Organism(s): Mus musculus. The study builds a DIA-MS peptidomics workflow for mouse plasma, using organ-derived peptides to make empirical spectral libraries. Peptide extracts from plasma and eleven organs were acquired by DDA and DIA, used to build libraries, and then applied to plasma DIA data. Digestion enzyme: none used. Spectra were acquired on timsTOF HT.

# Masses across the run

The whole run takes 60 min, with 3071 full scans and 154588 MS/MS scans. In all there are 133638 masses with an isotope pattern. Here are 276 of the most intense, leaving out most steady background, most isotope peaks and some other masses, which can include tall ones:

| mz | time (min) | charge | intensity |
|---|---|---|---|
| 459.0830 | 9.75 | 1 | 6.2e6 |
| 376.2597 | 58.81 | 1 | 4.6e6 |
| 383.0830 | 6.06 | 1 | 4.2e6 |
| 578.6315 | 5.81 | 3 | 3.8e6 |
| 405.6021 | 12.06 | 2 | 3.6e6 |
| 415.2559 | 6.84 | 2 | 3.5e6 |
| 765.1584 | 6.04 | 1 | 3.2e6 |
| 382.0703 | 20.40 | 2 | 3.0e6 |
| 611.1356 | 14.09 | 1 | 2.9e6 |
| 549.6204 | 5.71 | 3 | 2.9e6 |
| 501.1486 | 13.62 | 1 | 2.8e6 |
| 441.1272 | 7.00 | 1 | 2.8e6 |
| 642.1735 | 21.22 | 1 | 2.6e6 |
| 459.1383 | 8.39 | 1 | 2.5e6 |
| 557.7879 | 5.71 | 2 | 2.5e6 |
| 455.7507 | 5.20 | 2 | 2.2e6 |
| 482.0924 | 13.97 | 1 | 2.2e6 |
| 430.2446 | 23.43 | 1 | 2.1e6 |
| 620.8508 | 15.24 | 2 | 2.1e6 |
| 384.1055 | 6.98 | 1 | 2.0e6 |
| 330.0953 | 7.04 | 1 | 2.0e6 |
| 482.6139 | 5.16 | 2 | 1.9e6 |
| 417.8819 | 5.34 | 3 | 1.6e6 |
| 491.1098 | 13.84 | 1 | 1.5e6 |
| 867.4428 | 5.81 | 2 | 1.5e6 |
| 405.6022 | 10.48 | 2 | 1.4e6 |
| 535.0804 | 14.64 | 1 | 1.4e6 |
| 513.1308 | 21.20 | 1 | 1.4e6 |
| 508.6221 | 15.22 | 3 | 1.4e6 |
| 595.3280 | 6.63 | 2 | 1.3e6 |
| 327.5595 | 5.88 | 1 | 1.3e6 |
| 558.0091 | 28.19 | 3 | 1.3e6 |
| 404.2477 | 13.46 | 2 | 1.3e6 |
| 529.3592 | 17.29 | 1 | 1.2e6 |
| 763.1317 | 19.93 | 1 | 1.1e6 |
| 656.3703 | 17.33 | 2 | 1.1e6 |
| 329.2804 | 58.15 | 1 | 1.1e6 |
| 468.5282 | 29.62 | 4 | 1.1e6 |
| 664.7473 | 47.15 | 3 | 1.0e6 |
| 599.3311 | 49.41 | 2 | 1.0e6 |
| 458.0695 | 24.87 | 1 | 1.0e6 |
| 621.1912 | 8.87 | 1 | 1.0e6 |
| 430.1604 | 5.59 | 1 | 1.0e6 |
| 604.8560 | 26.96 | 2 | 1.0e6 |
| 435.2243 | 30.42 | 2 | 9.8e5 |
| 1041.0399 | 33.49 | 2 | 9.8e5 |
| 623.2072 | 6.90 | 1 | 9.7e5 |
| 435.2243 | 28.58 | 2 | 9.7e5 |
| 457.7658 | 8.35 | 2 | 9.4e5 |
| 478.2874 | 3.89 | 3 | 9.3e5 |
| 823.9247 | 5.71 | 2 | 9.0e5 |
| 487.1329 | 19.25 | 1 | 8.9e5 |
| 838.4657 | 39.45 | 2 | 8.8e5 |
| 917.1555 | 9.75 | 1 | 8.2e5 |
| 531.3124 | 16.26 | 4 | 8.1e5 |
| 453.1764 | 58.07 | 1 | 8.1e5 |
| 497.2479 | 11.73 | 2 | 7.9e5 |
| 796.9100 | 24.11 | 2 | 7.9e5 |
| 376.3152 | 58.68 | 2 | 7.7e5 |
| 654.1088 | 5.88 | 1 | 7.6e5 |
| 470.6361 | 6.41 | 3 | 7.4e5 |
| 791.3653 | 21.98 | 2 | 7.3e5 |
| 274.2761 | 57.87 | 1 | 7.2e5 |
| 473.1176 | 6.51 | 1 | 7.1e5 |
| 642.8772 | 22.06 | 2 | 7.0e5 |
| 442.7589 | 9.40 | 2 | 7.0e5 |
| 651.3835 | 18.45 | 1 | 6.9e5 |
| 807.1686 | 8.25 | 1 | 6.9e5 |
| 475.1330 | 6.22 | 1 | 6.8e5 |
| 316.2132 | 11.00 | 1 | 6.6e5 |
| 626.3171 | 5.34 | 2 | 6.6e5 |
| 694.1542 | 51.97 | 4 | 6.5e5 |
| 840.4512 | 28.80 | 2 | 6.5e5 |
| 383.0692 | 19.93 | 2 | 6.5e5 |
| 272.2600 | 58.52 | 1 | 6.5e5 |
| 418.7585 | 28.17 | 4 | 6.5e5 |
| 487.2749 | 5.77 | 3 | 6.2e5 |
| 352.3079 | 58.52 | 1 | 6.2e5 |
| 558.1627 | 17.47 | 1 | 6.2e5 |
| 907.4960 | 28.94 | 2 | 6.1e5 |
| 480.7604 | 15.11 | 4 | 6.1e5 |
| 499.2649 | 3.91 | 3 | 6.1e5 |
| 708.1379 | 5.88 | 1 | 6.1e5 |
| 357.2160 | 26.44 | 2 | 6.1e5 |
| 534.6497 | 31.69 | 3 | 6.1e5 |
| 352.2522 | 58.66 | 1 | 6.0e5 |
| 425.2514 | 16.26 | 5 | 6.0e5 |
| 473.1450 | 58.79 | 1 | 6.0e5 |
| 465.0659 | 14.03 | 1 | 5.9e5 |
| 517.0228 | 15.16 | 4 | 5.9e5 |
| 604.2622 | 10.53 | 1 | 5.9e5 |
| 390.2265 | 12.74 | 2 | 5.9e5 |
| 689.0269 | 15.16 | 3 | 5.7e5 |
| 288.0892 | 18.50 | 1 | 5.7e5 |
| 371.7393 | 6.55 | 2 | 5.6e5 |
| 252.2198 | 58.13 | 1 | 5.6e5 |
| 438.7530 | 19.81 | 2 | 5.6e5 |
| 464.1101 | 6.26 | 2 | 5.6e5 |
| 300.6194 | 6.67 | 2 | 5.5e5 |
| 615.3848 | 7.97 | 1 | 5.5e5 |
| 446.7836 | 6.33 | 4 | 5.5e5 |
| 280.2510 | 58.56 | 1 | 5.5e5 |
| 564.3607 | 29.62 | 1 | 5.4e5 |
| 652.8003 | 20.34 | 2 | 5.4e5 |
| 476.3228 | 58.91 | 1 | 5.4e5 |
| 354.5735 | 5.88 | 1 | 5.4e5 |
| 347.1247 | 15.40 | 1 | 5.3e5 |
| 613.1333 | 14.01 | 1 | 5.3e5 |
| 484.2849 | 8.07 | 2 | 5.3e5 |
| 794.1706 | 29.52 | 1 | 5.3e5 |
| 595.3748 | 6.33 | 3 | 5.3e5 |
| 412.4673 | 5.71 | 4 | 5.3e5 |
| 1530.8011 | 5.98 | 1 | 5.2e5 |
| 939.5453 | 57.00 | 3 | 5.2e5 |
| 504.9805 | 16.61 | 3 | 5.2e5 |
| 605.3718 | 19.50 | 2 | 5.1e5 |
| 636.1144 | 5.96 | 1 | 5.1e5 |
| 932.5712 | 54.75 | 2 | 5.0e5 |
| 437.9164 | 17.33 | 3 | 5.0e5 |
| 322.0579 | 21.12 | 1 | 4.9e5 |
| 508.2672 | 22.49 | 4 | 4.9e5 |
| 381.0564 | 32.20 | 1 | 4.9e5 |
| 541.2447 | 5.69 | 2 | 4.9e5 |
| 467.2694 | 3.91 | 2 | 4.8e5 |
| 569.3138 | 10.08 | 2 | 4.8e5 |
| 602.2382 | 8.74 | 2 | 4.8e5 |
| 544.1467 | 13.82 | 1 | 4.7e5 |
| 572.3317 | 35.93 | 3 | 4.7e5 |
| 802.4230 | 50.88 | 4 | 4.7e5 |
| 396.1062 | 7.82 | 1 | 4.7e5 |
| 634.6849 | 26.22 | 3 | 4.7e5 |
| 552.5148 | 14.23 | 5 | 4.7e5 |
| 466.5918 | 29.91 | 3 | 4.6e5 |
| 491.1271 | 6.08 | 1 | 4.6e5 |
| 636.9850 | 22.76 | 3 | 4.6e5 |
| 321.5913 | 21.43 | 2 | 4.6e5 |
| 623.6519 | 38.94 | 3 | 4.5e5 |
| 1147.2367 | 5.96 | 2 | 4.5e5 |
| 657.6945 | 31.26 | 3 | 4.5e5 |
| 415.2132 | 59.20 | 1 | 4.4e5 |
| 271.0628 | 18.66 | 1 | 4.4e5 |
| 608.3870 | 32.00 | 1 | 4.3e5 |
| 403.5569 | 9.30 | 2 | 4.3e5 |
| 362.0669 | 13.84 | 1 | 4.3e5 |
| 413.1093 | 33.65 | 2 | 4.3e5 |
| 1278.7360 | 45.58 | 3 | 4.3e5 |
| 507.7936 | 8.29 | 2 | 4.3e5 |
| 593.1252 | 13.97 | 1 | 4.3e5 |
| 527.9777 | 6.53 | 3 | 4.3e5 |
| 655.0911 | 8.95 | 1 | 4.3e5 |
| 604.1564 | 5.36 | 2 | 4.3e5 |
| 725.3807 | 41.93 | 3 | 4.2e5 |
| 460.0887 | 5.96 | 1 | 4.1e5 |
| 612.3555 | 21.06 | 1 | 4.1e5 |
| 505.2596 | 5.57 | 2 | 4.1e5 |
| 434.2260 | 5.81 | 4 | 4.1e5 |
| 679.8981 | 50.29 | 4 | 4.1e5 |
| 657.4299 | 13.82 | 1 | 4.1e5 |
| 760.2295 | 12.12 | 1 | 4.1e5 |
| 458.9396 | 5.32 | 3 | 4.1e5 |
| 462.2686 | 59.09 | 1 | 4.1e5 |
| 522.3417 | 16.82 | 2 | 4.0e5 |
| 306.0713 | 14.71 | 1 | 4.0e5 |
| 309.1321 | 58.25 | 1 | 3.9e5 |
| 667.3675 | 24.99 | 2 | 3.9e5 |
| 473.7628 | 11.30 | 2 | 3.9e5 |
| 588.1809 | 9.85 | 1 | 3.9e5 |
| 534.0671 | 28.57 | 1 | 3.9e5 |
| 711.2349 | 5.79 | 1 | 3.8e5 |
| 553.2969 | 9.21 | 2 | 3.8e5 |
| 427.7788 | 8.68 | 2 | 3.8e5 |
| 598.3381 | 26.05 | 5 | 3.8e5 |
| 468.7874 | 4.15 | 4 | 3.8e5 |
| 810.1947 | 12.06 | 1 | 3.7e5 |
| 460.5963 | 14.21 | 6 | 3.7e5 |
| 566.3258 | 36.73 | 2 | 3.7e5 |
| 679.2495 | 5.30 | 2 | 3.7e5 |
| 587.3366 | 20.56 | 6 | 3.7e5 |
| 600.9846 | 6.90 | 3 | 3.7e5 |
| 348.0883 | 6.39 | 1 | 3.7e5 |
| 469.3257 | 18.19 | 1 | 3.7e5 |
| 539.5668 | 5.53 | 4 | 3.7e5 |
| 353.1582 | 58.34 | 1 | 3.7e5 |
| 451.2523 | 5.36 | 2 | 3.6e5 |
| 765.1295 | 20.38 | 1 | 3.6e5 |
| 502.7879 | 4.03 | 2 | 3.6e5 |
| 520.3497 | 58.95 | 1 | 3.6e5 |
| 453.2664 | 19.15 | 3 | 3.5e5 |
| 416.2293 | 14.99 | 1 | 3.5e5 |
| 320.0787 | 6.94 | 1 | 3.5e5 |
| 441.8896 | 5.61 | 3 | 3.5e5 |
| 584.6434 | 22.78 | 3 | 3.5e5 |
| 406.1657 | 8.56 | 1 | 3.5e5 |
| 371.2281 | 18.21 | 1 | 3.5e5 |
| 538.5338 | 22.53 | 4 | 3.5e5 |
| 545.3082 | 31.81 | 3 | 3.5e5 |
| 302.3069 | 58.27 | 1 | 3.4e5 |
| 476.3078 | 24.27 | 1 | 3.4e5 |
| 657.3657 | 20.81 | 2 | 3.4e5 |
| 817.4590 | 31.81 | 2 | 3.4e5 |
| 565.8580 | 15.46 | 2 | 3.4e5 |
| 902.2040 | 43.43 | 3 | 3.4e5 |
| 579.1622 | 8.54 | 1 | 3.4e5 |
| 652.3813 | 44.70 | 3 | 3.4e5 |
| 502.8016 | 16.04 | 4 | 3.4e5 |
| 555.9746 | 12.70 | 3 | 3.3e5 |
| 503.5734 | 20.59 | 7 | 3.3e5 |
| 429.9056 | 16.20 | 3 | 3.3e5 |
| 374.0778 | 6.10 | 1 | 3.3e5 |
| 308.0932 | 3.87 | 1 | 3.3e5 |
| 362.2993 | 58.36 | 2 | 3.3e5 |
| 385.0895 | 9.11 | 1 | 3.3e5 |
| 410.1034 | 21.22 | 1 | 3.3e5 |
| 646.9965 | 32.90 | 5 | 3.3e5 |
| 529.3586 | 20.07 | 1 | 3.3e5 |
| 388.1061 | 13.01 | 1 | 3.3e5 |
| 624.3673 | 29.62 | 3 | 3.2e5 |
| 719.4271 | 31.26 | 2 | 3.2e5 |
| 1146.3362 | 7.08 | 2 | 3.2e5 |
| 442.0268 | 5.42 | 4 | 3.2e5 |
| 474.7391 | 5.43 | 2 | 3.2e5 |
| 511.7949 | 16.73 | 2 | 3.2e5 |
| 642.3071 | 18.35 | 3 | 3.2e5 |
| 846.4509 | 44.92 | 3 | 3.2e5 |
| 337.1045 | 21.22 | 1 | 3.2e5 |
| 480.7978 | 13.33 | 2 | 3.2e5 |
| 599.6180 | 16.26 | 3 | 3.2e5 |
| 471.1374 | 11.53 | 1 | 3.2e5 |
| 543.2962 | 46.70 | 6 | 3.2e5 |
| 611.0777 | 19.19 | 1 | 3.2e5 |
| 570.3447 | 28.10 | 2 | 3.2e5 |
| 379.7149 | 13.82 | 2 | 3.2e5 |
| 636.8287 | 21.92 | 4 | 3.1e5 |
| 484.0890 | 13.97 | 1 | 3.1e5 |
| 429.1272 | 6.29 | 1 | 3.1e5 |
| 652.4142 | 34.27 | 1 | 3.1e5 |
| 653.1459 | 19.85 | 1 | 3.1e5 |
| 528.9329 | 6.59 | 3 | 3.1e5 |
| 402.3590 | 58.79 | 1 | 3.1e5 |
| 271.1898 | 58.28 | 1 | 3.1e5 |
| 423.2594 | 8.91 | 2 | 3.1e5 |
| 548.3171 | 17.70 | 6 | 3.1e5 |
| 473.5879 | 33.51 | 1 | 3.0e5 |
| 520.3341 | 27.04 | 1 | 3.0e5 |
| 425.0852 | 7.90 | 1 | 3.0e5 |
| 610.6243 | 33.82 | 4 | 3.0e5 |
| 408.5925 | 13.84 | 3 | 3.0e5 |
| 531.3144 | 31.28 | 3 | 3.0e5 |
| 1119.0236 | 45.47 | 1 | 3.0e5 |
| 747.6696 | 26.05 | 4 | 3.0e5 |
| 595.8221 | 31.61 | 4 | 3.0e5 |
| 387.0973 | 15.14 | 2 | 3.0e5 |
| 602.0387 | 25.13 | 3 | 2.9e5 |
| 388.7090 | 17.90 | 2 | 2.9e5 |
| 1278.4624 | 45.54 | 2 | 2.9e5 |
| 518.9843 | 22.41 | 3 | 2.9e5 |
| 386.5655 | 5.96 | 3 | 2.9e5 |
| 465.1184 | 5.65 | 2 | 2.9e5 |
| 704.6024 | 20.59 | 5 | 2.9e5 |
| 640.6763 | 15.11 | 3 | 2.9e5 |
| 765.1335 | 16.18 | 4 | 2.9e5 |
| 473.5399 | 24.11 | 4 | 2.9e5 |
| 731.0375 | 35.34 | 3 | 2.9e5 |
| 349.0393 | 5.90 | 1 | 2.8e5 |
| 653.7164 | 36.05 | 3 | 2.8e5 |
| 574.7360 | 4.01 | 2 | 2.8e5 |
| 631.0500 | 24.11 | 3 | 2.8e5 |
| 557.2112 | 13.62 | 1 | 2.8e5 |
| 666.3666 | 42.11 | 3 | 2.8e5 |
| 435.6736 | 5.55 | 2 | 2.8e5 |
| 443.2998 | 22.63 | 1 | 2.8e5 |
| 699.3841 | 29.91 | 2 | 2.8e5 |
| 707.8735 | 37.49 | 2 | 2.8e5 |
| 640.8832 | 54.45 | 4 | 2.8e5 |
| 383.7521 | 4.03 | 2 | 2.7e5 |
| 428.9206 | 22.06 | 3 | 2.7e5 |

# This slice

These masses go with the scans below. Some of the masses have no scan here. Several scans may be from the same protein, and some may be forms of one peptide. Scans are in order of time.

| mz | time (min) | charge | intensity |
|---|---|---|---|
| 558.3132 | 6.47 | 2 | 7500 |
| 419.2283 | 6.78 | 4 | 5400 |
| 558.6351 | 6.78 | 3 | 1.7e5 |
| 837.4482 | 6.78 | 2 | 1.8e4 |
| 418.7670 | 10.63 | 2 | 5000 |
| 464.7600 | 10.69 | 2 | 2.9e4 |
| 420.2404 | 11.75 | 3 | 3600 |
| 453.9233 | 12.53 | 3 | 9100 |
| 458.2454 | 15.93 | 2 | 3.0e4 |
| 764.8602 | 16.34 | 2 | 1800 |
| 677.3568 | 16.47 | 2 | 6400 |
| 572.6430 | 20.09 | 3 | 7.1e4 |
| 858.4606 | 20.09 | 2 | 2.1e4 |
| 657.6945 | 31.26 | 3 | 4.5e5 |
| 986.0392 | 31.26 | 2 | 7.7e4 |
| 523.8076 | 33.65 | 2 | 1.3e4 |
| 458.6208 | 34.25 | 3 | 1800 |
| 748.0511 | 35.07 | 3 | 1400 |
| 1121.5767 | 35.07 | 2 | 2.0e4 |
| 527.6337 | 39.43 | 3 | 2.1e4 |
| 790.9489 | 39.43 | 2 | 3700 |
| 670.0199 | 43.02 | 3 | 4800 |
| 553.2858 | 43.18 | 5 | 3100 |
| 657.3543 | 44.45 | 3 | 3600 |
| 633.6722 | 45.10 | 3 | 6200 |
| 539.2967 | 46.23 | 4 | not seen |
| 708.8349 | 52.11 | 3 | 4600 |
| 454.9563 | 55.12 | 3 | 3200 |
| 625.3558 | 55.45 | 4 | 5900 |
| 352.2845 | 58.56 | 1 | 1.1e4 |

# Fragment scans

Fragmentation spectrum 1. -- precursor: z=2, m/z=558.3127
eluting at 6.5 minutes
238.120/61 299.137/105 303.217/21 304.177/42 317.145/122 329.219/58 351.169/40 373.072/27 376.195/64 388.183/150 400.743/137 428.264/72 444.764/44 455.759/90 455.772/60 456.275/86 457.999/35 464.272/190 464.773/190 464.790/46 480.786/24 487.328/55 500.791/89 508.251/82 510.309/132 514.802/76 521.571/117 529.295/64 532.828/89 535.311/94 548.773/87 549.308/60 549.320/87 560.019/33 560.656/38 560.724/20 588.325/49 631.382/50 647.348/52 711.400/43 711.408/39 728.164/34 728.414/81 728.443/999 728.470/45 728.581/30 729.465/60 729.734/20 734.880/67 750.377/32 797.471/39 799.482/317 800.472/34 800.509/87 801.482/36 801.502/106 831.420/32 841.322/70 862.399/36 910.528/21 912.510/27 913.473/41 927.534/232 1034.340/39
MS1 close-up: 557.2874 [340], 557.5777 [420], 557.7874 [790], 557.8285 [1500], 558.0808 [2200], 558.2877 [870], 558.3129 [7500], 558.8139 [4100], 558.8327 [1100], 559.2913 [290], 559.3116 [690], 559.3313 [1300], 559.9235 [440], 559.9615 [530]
Assigned peaks:
y2	303.217
y5	631.382
y6	728.443
y7	799.482
y8	927.534
y8 2+	464.272
y9 2+	514.802
b3	317.145
b4	388.183
y6-NH3	711.408
y8-NH3	910.528
y8-NH3 2+	455.759
b3-H2O	299.137
precursor-H2O 2+	549.308
y8 2+ isotope	464.773
Putative peptide: STQAPSLQKR
Estimated confidence: confident, 99%
Runners-up: none found
From: Sorting nexin-13 (Snx13, Q6PHS6)

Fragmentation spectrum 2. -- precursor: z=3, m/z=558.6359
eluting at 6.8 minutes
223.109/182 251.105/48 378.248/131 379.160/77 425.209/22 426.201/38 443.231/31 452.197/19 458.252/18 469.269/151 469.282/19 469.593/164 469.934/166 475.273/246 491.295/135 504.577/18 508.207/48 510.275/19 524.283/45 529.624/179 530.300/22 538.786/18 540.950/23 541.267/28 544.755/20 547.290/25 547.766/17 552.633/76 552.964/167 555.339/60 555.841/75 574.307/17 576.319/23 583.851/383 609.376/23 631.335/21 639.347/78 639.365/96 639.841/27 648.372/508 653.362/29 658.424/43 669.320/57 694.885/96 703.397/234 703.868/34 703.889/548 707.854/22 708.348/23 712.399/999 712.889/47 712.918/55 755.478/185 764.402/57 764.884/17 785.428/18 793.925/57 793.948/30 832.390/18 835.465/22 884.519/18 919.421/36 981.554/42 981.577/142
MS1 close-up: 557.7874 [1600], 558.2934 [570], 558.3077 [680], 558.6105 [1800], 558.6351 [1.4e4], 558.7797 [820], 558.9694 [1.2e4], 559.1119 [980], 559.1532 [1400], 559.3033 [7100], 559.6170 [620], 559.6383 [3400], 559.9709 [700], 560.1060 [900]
Assigned peaks:
y6	658.424
y7	755.478
y7 2+	378.248
y8	884.519
y9	981.577
y9 2+	491.295
y10 2+	555.339
y11 2+	583.851
y12 2+	648.372
y13 2+	712.399
y13 3+	475.273
y14 2+	793.925
y14 3+	529.624
b2	251.105
b3	379.160
b4	508.207
b8	919.421
b13 2+	707.854
b14 2+	764.402
y12-H2O 2+	639.365
y13-H2O 2+	703.397
y13-NH3 2+	703.889
y14-NH3 2+	785.428
a2	223.109
precursor-H2O 3+	552.633
precursor-NH3 3+	552.964
int. PAKQAL	609.376
y10 2+ isotope	555.841
Putative peptide: SYQEGKPEPAKQALK
Estimated confidence: confident, 99%
Runners-up: none found
From: Succinate dehydrogenase assembly factor 4, mitochondrial (Sdhaf4, Q8BTE0)

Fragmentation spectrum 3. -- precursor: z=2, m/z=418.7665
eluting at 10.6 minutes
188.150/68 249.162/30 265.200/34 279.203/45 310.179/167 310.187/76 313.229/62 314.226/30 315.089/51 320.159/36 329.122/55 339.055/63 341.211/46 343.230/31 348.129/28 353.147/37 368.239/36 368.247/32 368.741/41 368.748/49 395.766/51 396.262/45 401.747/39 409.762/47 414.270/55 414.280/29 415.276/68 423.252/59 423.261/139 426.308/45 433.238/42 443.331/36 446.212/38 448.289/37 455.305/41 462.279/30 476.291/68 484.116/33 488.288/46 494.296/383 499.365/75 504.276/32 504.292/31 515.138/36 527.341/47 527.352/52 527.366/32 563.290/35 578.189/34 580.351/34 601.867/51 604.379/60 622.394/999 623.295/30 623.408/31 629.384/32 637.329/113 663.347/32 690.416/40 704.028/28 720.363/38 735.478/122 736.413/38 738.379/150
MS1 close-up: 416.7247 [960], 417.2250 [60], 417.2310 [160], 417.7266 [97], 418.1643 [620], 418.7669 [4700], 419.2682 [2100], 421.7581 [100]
Assigned peaks:
y2	310.179
y3	423.261
y4	494.296
y5	622.394
y6	735.478
y6 2+	368.239
b3	343.230
b4	414.270
b5	527.352
b6	690.416
b4-H2O	396.262
precursor-H2O 2+	409.762
int. LKAL	426.308
Putative peptide: TLKALYK
Estimated confidence: probable, 90%
Runners-up: none found

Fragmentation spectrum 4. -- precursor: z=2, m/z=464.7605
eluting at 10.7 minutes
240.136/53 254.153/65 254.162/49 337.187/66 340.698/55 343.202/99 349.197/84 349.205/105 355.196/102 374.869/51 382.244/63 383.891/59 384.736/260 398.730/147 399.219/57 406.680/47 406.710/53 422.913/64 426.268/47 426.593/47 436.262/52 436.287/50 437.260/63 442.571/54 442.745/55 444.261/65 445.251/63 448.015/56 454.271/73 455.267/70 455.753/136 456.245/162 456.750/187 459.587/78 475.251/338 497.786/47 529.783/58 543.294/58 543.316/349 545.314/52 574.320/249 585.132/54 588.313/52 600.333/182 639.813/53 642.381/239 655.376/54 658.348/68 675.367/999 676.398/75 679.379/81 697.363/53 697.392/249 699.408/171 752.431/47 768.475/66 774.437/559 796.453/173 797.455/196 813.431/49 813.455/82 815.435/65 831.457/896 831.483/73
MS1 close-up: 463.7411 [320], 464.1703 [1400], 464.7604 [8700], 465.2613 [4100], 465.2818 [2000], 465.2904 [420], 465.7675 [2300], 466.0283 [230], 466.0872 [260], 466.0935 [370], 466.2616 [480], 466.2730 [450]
Assigned peaks:
y4	475.251
y5	574.320
y6	675.367
y7	774.437
y8	831.457
b3	254.153
b4	355.196
b5	454.271
b7	697.392
b7 2+	349.197
b8	796.453
b8 2+	398.730
y6-NH3	658.348
y8-H2O	813.455
b4-H2O	337.187
b5-H2O	436.262
b7-H2O	679.379
a5	426.268
precursor-H2O 2+	455.753
precursor-NH3 2+	456.245
precursor-NH3 2+ isotope	456.750
Putative peptide: PGVTVKDVN
Estimated confidence: confident, 99%
Runners-up: none found
From: Small ribosomal subunit protein eS19 (Rps19, Q9CZX8)

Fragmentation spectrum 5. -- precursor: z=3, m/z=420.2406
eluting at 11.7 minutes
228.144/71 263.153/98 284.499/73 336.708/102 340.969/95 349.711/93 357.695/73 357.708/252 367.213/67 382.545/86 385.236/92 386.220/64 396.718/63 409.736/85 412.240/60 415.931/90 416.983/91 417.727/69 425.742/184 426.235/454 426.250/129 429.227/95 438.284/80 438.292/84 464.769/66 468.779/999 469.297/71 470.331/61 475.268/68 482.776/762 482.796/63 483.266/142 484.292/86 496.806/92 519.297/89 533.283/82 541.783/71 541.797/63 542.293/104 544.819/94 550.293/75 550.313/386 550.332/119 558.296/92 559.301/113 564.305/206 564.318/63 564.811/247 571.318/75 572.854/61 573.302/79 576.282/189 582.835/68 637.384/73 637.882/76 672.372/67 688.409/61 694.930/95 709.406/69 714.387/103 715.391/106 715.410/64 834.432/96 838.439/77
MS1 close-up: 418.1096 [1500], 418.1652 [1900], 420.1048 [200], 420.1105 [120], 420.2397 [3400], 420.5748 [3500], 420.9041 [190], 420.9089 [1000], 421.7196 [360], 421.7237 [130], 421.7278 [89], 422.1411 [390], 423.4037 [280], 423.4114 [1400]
Assigned peaks:
b2	228.144
b4	386.220
b6	558.296
b7	714.387
b7 2+	357.708
b8 2+	426.235
b9 2+	482.776
b10 2+	564.305
b8-NH3	834.432
b8-NH3 2+	417.727
b10 2+ isotope	564.811
Putative peptide: RAASTARHLYL
Estimated confidence: confident, 99%
Runners-up: none found
From: Small ribosomal subunit protein eS19 (Rps19, Q9CZX8)

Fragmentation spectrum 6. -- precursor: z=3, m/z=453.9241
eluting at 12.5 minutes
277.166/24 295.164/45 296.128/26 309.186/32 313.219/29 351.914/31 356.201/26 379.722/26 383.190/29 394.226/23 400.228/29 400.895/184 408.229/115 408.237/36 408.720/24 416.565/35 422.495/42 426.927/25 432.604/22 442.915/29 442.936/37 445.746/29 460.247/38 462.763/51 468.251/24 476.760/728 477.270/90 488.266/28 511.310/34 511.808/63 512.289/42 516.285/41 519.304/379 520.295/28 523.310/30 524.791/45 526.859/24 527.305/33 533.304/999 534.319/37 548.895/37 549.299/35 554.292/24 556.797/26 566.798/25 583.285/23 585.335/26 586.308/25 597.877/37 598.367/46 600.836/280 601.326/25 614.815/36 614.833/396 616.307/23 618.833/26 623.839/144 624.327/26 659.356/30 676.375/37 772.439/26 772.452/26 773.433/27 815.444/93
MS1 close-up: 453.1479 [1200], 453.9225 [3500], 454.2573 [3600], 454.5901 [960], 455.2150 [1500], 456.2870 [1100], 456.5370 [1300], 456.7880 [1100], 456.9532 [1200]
Relative to scan 5, this peptide measures about 101.05 Da heavier. Shifted by that mass, divided by the ion's charge: scan 5's b6 to 659.356 (b7 here), b7 to 815.444 (b8 here), b7 2+ to 408.229 (b8 2+ here), b8 2+ to 476.760 (b9 2+ here), b9 2+ to 533.304 (b10 2+ here).
Assigned peaks:
y2	295.164
y6	772.452
y9 2+	516.285
b4	400.228
b7	659.356
b8	815.444
b8 2+	408.229
b9 2+	476.760
b10 2+	533.304
b11 2+	614.833
b9-NH3 2+	468.251
b10-NH3 2+	524.791
Putative peptide: TRAASTARHLYL
Estimated confidence: confident, 99%
Runners-up: none found
From: Small ribosomal subunit protein eS19 (Rps19, Q9CZX8)

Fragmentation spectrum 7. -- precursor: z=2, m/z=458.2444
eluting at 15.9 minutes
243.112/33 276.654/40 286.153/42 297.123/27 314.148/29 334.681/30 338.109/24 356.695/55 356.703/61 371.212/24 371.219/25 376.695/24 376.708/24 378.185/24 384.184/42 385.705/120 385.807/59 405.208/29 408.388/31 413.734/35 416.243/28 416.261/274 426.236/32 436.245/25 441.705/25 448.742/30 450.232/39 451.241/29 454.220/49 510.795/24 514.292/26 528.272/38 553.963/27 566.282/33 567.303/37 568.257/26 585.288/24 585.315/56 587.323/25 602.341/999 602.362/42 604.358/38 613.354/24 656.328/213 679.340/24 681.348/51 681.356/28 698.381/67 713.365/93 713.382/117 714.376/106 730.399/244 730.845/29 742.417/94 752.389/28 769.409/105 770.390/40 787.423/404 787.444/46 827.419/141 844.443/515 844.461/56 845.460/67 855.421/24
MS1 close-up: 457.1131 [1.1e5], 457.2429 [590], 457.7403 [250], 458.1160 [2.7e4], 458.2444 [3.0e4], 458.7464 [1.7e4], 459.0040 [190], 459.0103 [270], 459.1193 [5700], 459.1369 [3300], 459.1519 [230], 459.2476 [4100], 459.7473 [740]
Assigned peaks:
y3	416.261
y4	602.341
y5	730.399
y6	787.423
y7	844.443
b4	314.148
b6	656.328
b7	769.409
y4-NH3	585.315
y6-NH3	770.390
y6-NH3 2+	385.705
y7-NH3	827.419
b4-NH3	297.123
b7-NH3	752.389
b7-NH3 2+	376.695
a4	286.153
int. GQWR	528.272
Putative peptide: AGGQWRLQ
Estimated confidence: confident, 99%
Runners-up: none found
From: Large ribosomal subunit protein mL52 (Mrpl52, Q9D0Y8)

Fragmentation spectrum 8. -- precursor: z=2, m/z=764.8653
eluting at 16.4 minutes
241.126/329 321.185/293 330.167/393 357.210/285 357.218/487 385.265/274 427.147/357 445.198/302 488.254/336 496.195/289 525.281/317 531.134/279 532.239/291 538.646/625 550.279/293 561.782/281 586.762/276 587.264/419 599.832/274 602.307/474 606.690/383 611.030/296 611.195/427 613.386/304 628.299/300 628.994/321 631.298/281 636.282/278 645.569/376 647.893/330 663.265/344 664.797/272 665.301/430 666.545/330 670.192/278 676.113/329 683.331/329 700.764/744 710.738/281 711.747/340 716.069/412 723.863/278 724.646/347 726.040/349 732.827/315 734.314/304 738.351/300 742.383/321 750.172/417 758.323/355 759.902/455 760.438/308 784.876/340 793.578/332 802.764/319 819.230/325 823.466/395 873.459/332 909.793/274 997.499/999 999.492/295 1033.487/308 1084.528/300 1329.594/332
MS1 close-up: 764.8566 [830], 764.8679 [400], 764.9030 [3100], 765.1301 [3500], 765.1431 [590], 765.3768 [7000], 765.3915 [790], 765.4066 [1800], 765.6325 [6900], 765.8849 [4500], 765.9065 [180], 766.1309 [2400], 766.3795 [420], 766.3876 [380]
Assigned peaks:
y3	357.210
y8	997.499
y9	1084.528
y11 2+	664.797
b3	330.167
b4	445.198
b7	758.323
b10 2+	586.762
y11 2+ isotope	665.301
Putative peptide: SLEDSPEEREPLQ
Estimated confidence: probable, 90%
Runners-up: none found
From: Succinate dehydrogenase assembly factor 4, mitochondrial (Sdhaf4, Q8BTE0)

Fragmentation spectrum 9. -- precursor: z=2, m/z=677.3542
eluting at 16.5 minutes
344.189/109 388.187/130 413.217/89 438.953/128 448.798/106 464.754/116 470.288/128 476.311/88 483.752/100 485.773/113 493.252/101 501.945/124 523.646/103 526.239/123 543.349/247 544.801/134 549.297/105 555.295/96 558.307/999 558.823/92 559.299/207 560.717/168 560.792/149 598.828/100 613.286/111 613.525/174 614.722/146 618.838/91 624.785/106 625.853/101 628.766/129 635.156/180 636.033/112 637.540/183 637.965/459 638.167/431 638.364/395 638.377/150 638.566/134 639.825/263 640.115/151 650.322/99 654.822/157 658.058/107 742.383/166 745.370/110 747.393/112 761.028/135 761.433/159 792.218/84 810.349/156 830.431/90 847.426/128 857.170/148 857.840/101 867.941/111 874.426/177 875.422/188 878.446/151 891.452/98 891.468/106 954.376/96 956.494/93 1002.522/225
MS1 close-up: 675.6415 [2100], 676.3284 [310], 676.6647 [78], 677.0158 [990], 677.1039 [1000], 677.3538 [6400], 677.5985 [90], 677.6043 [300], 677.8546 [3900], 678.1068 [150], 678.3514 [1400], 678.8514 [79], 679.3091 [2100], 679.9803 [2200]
Assigned peaks:
b10	874.426
b11	1002.522
b12 2+	558.307
b11-NH3 2+	493.252
b12-H2O 2+	549.297
b10 isotope	875.422
Putative peptide: RGGAGVGSMTKIYG
Estimated confidence: probable, 90%
Runners-up: none found
From: Small ribosomal subunit protein eS19 (Rps19, Q9CZX8)

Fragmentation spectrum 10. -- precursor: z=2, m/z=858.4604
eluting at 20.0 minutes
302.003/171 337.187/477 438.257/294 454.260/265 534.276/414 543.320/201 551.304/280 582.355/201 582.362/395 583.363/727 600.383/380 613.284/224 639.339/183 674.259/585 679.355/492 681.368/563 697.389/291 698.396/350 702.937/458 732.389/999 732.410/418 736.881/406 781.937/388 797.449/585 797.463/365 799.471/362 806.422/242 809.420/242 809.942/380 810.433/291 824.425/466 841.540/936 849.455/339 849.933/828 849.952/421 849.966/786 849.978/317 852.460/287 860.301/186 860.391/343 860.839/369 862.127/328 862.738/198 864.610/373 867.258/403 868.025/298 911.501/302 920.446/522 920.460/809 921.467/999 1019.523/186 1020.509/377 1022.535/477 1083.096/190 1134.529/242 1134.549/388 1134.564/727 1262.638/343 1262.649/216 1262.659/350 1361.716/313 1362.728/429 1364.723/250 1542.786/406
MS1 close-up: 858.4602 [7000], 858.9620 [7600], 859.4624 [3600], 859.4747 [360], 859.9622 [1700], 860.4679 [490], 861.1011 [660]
Against scan 4, this peptide measures about 787.40 Da heavier. Shared peaks include scan 4's b5 and b7. Shifted by that mass: scan 4's y4 to 1262.649 (y10 here), y5 to 1361.716 (y11 here).
Assigned peaks:
y6	806.422
y7	920.460
y8	1019.523
y9	1134.549
y10	1262.649
y11	1361.716
y11 2+	681.368
y14 2+	809.942
b5	454.260
b6	582.362
b7	697.389
b4-H2O	337.187
b12-H2O 2+	639.339
precursor-H2O 2+	849.455
precursor-NH3 2+	849.952
y11 isotope	1362.728
Putative peptide: PGVTVKDVNQQEFVR
Estimated confidence: confident, 99%
Runners-up: none found
From: Small ribosomal subunit protein eS19 (Rps19, Q9CZX8)

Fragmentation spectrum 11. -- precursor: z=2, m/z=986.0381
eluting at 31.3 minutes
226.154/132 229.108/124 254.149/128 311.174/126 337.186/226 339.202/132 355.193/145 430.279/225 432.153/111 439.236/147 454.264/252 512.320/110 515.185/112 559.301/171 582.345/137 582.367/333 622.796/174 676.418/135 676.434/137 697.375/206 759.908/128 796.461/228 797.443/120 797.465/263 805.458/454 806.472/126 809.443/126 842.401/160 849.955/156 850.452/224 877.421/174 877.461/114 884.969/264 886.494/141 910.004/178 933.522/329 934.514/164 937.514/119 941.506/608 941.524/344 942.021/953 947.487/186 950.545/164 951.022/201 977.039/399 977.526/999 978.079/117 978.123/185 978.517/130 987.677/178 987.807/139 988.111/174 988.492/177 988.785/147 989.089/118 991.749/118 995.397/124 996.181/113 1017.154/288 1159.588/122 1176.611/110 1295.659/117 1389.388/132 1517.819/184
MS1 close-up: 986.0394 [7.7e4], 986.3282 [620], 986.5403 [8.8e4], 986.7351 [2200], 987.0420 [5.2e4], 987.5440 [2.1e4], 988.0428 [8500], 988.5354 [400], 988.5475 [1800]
Compared with scan 10, the neutral mass is about 255.16 Da heavier. Recurring here: scan 10's b5, b6 and b7. Moved by the same mass, divided by the ion's charge: scan 10's y10 to 1517.819 (y13 here), y14 2+ to 937.514 (y17 2+ here).
Assigned peaks:
y4	430.279
y6	676.418
y7	805.458
y8	933.522
y13	1517.819
y17 2+	937.514
b3	254.149
b4	355.193
b5	454.264
b6	582.367
b7	697.375
b8	796.461
b12	1295.659
b16 2+	884.969
b17 2+	941.506
y5-NH3	512.320
y15-H2O 2+	850.452
b4-H2O	337.186
a3	226.154
precursor-H2O 2+	977.039
precursor-NH3 2+	977.526
Putative peptide: PGVTVKDVNQQEFVRALA
Estimated confidence: confident, 99%
Runners-up: none found
From: Small ribosomal subunit protein eS19 (Rps19, Q9CZX8)

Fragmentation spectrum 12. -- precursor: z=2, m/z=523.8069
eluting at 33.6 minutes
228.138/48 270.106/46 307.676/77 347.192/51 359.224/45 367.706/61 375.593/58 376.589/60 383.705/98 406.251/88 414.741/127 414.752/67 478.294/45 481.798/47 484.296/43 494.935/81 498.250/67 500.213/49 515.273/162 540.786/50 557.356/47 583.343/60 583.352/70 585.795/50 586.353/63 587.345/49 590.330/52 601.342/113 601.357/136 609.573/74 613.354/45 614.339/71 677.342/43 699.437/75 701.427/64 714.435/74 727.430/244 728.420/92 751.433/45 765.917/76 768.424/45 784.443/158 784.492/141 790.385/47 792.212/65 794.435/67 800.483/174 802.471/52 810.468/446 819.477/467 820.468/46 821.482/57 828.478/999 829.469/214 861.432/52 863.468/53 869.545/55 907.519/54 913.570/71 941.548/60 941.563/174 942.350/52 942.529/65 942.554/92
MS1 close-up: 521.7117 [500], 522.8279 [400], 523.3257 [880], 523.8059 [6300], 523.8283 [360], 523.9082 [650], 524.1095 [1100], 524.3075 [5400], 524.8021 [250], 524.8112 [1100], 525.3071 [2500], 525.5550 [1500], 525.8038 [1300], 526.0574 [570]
Assigned peaks:
y7	819.477
b2	228.138
b4	515.273
b5 2+	307.676
b6	727.430
b7	828.478
b7 2+	414.741
b8	941.563
b4-NH3	498.250
b7-H2O	810.468
a6	699.437
a7	800.483
a8	913.570
Putative peptide: NIMRVLTIS
Estimated confidence: confident, 99%
Runners-up: none found
From: Pyruvate kinase PKLR (Pklr, P53657)

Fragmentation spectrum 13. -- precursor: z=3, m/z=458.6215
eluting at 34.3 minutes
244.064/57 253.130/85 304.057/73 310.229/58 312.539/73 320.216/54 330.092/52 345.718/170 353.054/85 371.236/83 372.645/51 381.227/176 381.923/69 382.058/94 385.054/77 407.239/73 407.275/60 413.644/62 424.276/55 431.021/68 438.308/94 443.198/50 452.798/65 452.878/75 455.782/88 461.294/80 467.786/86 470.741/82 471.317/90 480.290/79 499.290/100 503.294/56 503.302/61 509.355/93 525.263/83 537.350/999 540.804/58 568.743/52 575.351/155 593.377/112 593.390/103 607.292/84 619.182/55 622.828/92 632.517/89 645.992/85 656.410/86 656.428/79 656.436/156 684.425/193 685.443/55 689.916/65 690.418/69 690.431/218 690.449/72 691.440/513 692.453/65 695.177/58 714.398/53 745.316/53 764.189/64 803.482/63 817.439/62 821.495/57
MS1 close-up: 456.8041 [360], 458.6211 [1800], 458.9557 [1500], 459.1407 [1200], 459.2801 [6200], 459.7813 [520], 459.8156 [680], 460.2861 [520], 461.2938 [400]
Assigned peaks:
y2	253.130
y3	381.227
y4	480.290
y5	593.377
y6	690.431
y6 2+	345.718
b5	537.350
b6	684.425
b4-NH3	407.239
a5	509.355
a6	656.428
int. PLVK	438.308
Putative peptide: RGLPLFPLVKPH
Estimated confidence: confident, 99%
Runners-up: none found
From: Insulin-degrading enzyme (Ide, Q9JHR7)

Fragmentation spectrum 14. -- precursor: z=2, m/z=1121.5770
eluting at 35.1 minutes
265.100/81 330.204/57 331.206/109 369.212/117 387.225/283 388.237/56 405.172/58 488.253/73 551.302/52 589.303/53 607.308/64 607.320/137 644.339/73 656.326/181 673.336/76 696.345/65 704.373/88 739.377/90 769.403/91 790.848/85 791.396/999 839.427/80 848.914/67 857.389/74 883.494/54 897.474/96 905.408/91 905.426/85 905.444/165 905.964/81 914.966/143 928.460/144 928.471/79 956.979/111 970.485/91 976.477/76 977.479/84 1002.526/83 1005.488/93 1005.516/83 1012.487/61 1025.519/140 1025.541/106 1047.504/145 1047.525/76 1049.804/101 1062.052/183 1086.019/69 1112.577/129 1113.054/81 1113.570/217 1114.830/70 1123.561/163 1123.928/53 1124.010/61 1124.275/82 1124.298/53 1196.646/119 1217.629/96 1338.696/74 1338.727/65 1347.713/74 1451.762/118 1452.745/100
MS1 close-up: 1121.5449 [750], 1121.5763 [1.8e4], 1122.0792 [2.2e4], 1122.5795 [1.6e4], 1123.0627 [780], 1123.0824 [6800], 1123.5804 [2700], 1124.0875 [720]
Assigned peaks:
y3	330.204
y4	387.225
y6	607.308
y8	791.396
y9	905.444
y10	976.477
y11	1047.504
y13	1217.629
b6	656.326
b7	769.403
b8	897.474
b9	1025.519
b14	1451.762
b18 2+	928.460
b19 2+	956.979
b20 2+	1005.488
b21 2+	1062.052
y4-H2O	369.212
y6-H2O	589.303
precursor-H2O 2+	1112.577
precursor-NH3 2+	1113.054
y10 isotope	977.479
Putative peptide: AGGQWRLQQGLAANPSGYGPLT
Estimated confidence: confident, 99%
Runners-up: none found
From: Large ribosomal subunit protein mL52 (Mrpl52, Q9D0Y8)

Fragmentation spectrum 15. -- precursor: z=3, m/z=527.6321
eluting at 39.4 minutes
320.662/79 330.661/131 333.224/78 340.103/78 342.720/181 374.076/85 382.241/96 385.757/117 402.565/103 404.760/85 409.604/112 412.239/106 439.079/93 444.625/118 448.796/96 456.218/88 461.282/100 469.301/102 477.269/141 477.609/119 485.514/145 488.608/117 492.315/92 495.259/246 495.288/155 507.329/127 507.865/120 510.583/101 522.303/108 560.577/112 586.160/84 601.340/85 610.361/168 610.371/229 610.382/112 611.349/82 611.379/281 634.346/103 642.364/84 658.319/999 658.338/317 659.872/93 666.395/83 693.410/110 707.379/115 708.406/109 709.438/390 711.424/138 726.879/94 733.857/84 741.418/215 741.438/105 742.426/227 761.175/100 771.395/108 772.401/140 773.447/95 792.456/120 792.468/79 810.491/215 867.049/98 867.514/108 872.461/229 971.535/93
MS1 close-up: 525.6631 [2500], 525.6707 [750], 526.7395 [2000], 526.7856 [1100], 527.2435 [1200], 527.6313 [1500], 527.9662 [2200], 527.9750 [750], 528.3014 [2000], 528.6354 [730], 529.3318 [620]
Assigned peaks:
y4	495.259
y5	658.319
y6	771.395
y7	872.461
y8	971.535
y12 2+	741.418
b5	610.371
b6	709.438
b7	810.491
b12 2+	708.406
y5-H2O 2+	320.662
b7-H2O	792.468
int. VTLY	477.269
int. PKWVVT	711.424
Putative peptide: VPKWVVTLYNSKF
Estimated confidence: confident, 99%
Runners-up: none found
From: Dehydrogenase/reductase SDR family member 1 (Dhrs1, Q99L04)

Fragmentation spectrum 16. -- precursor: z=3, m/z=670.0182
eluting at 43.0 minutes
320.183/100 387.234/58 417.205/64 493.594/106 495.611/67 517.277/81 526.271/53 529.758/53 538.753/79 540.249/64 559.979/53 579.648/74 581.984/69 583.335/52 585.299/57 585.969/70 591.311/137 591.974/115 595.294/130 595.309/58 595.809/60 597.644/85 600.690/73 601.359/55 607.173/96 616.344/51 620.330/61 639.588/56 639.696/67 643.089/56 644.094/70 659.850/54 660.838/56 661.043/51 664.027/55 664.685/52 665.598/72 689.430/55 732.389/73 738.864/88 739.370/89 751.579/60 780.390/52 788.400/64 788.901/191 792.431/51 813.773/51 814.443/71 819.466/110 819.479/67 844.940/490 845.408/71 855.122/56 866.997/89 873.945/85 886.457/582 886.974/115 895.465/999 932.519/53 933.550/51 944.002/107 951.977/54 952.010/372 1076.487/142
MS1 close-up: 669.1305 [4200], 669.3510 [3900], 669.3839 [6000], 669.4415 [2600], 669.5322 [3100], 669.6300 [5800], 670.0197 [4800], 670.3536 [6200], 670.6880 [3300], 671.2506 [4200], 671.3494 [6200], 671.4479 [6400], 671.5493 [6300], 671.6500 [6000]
Against scan 12, the neutral mass is about 961.43 Da heavier. Shared peaks include scan 12's y7. Moved by the same mass, divided by the ion's charge: that scan's b5 2+ to 788.400 (b14 2+ here), b7 2+ to 895.465 (b16 2+ here).
Assigned peaks:
y3	320.183
y7	819.479
b10	1076.487
b10 2+	538.753
b11 2+	595.294
b13 2+	738.864
b14 2+	788.400
b15 2+	844.940
b16 2+	895.465
b17 2+	952.010
b16-H2O 2+	886.457
b13 2+ isotope	739.370
Putative peptide: GWRPGSGYTNIMRVLTIS
Estimated confidence: probable, 90%
Runners-up: none found
From: Pyruvate kinase PKLR (Pklr, P53657)

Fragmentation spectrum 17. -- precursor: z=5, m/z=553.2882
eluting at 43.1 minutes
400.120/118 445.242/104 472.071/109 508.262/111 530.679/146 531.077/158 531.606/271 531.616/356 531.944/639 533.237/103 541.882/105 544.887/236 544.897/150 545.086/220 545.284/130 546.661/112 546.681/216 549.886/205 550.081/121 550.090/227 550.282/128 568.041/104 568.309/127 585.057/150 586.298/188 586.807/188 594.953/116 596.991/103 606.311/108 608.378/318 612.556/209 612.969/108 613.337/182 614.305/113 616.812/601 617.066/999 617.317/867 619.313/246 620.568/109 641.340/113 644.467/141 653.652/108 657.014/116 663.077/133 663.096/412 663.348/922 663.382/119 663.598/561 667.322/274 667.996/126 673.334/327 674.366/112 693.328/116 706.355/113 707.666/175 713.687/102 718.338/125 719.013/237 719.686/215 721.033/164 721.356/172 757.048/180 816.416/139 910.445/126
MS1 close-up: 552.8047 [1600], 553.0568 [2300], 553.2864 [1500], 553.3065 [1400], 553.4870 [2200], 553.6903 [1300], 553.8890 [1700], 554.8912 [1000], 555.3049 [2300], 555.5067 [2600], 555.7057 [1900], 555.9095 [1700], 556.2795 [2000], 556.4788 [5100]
Assigned peaks: nothing assigned
Putative peptide: unknown

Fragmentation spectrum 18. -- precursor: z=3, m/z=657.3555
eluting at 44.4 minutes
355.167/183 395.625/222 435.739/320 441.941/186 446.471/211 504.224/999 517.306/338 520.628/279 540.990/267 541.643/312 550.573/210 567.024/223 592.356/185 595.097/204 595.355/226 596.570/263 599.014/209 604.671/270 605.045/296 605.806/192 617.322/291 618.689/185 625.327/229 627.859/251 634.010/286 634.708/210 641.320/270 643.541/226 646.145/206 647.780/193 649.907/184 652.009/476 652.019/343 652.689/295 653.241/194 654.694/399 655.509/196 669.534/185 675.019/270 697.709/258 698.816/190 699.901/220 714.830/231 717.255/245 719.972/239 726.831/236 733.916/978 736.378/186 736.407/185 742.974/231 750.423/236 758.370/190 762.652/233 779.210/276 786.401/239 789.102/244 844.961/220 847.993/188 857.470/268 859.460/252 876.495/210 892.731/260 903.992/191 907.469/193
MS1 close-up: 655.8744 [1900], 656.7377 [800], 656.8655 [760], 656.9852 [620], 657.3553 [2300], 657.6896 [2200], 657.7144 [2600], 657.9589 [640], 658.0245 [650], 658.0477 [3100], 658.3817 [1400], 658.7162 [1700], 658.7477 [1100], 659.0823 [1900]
Assigned peaks:
y12 2+	733.916
y15 2+	907.469
b4	504.224
b7 2+	435.739
Putative peptide: RTMDIPRSVLNFRFFA
Estimated confidence: possible, 60%
Runners-up: none found
From: 2-aminomuconic semialdehyde dehydrogenase (Aldh8a1, Q8BH00), if the peptide is right

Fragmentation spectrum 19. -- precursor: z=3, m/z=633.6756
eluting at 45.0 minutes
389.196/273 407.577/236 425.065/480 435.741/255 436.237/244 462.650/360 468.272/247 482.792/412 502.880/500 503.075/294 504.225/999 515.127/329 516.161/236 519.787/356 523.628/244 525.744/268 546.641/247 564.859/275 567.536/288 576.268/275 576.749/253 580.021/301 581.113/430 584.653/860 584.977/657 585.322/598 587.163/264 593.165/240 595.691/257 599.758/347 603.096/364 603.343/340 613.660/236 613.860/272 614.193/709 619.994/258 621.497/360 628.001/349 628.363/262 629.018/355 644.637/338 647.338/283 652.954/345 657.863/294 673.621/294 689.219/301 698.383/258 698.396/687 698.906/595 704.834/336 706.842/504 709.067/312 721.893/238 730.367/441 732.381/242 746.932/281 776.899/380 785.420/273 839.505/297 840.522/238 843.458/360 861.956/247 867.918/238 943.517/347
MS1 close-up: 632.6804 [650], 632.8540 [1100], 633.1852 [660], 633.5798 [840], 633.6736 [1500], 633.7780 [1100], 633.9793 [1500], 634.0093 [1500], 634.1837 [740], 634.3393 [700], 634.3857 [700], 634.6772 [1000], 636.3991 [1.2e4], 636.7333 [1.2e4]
Assigned peaks:
y5	730.367
y6	843.458
y11 2+	698.396
b3	389.196
b4	504.225
b7 2+	435.741
b10 2+	585.322
b9-H2O 2+	519.787
b13-NH3 2+	785.420
precursor-NH3 3+	628.001
Putative peptide: RTMDIPRSVLNFRFF
Estimated confidence: probable, 90%
Runners-up: none found
From: 2-aminomuconic semialdehyde dehydrogenase (Aldh8a1, Q8BH00)

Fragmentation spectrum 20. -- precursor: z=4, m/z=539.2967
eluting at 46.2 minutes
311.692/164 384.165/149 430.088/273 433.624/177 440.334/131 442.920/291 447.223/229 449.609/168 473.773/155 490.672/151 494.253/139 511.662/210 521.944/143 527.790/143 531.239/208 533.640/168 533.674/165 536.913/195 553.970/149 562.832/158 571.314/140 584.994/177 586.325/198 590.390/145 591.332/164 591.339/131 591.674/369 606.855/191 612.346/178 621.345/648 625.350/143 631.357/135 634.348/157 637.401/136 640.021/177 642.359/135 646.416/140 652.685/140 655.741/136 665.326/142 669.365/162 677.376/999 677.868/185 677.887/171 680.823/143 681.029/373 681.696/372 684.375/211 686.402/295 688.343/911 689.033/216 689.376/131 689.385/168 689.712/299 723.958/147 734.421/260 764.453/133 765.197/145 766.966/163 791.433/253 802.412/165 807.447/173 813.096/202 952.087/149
Assigned peaks:
y13 2+	791.433
y17 3+	681.029
b6	688.343
b9 2+	527.790
b10 2+	571.314
b12 2+	677.376
b13 2+	734.421
b16 3+	640.021
b17 3+	689.033
Putative peptide: LARTMDIPRSVLNFRFFA
Estimated confidence: confident, 99%
Runners-up: none found
From: 2-aminomuconic semialdehyde dehydrogenase (Aldh8a1, Q8BH00)

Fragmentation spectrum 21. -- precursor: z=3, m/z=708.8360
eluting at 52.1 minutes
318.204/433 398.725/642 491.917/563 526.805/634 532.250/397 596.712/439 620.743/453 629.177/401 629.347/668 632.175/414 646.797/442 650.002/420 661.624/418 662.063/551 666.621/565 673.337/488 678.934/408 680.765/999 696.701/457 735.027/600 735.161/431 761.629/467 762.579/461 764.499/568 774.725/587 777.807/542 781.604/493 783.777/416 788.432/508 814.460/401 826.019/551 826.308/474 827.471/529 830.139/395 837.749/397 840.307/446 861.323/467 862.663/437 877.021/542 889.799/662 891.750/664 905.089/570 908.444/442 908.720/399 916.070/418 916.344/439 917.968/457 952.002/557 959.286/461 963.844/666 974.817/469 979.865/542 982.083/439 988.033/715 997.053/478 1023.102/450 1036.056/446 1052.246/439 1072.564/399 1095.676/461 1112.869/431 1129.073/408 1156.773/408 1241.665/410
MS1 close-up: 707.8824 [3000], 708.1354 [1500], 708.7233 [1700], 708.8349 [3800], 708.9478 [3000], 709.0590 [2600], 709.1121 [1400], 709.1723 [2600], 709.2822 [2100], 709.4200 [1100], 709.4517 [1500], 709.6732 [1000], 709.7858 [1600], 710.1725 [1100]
Assigned peaks: nothing assigned
Putative peptide: unidentified

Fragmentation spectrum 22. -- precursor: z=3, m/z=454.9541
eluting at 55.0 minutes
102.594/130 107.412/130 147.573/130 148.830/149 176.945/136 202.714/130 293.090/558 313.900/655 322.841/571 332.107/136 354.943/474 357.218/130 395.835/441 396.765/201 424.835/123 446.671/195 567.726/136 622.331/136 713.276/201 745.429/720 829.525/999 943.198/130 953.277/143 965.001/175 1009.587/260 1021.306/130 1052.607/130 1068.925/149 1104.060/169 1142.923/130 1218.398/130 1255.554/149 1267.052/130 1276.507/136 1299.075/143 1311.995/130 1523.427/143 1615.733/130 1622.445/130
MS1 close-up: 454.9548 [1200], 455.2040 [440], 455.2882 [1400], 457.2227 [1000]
Assigned peaks: nothing assigned
Putative peptide: no peptide assigned

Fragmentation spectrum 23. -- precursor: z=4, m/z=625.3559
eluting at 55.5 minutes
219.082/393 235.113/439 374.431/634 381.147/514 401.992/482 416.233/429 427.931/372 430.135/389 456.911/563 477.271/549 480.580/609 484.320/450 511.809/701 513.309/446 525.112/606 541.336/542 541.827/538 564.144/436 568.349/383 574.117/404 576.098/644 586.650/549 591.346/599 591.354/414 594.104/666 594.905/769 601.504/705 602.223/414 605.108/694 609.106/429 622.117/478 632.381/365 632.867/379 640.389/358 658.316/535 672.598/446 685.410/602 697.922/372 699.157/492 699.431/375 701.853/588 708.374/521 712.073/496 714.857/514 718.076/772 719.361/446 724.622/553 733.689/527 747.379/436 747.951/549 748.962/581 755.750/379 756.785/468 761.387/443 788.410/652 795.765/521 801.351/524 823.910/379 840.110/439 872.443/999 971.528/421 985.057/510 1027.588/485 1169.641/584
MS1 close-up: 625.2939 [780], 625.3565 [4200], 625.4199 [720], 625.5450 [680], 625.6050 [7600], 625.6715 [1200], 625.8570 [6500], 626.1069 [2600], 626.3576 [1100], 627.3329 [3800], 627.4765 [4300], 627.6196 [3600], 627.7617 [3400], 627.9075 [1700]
Compared with scan 15, this peptide measures about 917.52 Da heavier. Recurring here: scan 15's y5, y7 and y8.
Assigned peaks:
y5	658.316
y7	872.443
y8	971.528
y17 2+	1027.588
Putative peptide: SFLPGFLRVPKWVVTLYNSKF
Estimated confidence: possible, 60%
Runners-up: none found
From: Dehydrogenase/reductase SDR family member 1 (Dhrs1, Q99L04), if the peptide is right

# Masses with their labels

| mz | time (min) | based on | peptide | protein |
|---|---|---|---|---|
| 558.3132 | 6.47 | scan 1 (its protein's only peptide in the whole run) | STQAPSLQKR | Snx13 (rests on one peptide) |
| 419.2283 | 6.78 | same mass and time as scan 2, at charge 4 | SYQEGKPEPAKQALK | Sdhaf4 |
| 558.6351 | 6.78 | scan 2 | SYQEGKPEPAKQALK | Sdhaf4 |
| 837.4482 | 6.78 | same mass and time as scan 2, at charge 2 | SYQEGKPEPAKQALK | Sdhaf4 |
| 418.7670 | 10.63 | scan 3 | TLKALYK | - |
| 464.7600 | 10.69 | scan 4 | PGVTVKDVN | Rps19 |
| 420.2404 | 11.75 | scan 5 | RAASTARHLYL | Rps19 |
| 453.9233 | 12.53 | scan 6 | TRAASTARHLYL | Rps19 |
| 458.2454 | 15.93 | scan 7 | AGGQWRLQ | Mrpl52 |
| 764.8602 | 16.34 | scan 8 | SLEDSPEEREPLQ | Sdhaf4 |
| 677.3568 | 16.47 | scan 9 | RGGAGVGSMTKIYG | Rps19 |
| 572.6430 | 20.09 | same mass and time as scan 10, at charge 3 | PGVTVKDVNQQEFVR | Rps19 |
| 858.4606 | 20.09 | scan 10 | PGVTVKDVNQQEFVR | Rps19 |
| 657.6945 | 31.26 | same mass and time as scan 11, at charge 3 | PGVTVKDVNQQEFVRALA | Rps19 |
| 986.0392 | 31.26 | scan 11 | PGVTVKDVNQQEFVRALA | Rps19 |
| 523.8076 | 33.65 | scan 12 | NIMRVLTIS | Pklr |
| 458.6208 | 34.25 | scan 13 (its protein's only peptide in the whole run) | RGLPLFPLVKPH | Ide (rests on one peptide) |
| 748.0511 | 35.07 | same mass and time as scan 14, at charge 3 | AGGQWRLQQGLAANPSGYGPLT | Mrpl52 |
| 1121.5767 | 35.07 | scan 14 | AGGQWRLQQGLAANPSGYGPLT | Mrpl52 |
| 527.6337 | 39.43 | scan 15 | VPKWVVTLYNSKF | Dhrs1 |
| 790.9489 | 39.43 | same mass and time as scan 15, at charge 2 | VPKWVVTLYNSKF | Dhrs1 |
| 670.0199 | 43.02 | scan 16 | GWRPGSGYTNIMRVLTIS | Pklr |
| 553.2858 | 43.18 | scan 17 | unassigned | - |
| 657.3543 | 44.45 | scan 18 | RTMDIPRSVLNFRFFA (uncertain) | Aldh8a1, if the peptide is right |
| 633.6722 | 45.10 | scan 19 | RTMDIPRSVLNFRFF | Aldh8a1 |
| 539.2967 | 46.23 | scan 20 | LARTMDIPRSVLNFRFFA | Aldh8a1 |
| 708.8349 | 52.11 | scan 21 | unassigned | - |
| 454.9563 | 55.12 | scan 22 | unassigned | - |
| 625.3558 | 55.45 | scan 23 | SFLPGFLRVPKWVVTLYNSKF (uncertain) | Dhrs1, if the peptide is right |
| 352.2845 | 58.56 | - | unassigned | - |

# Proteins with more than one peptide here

- Scans 2 and 8: 2 peptides of Succinate dehydrogenase assembly factor 4, mitochondrial (Sdhaf4, Q8BTE0). These scans cover residues 31-45 and 56-68 of its 104 residues.
- Scans 4, 5, 6, 9, 10 and 11: 6 peptides of Small ribosomal subunit protein eS19 (Rps19, Q9CZX8). These scans cover residues 2-19 and 55-80 of its 145 residues.
- Scans 7 and 14: 2 peptides of Large ribosomal subunit protein mL52 (Mrpl52, Q9D0Y8). These scans cover residues 22-43 of its 121 residues.
- Scans 12 and 16: 2 peptides of Pyruvate kinase PKLR (Pklr, P53657). These scans cover residues 557-574 of its 574 residues.
- Scans 19 and 20: 2 peptides of 2-aminomuconic semialdehyde dehydrogenase (Aldh8a1, Q8BH00). These scans cover residues 101-118 of its 487 residues. Scan 18 may belong here too.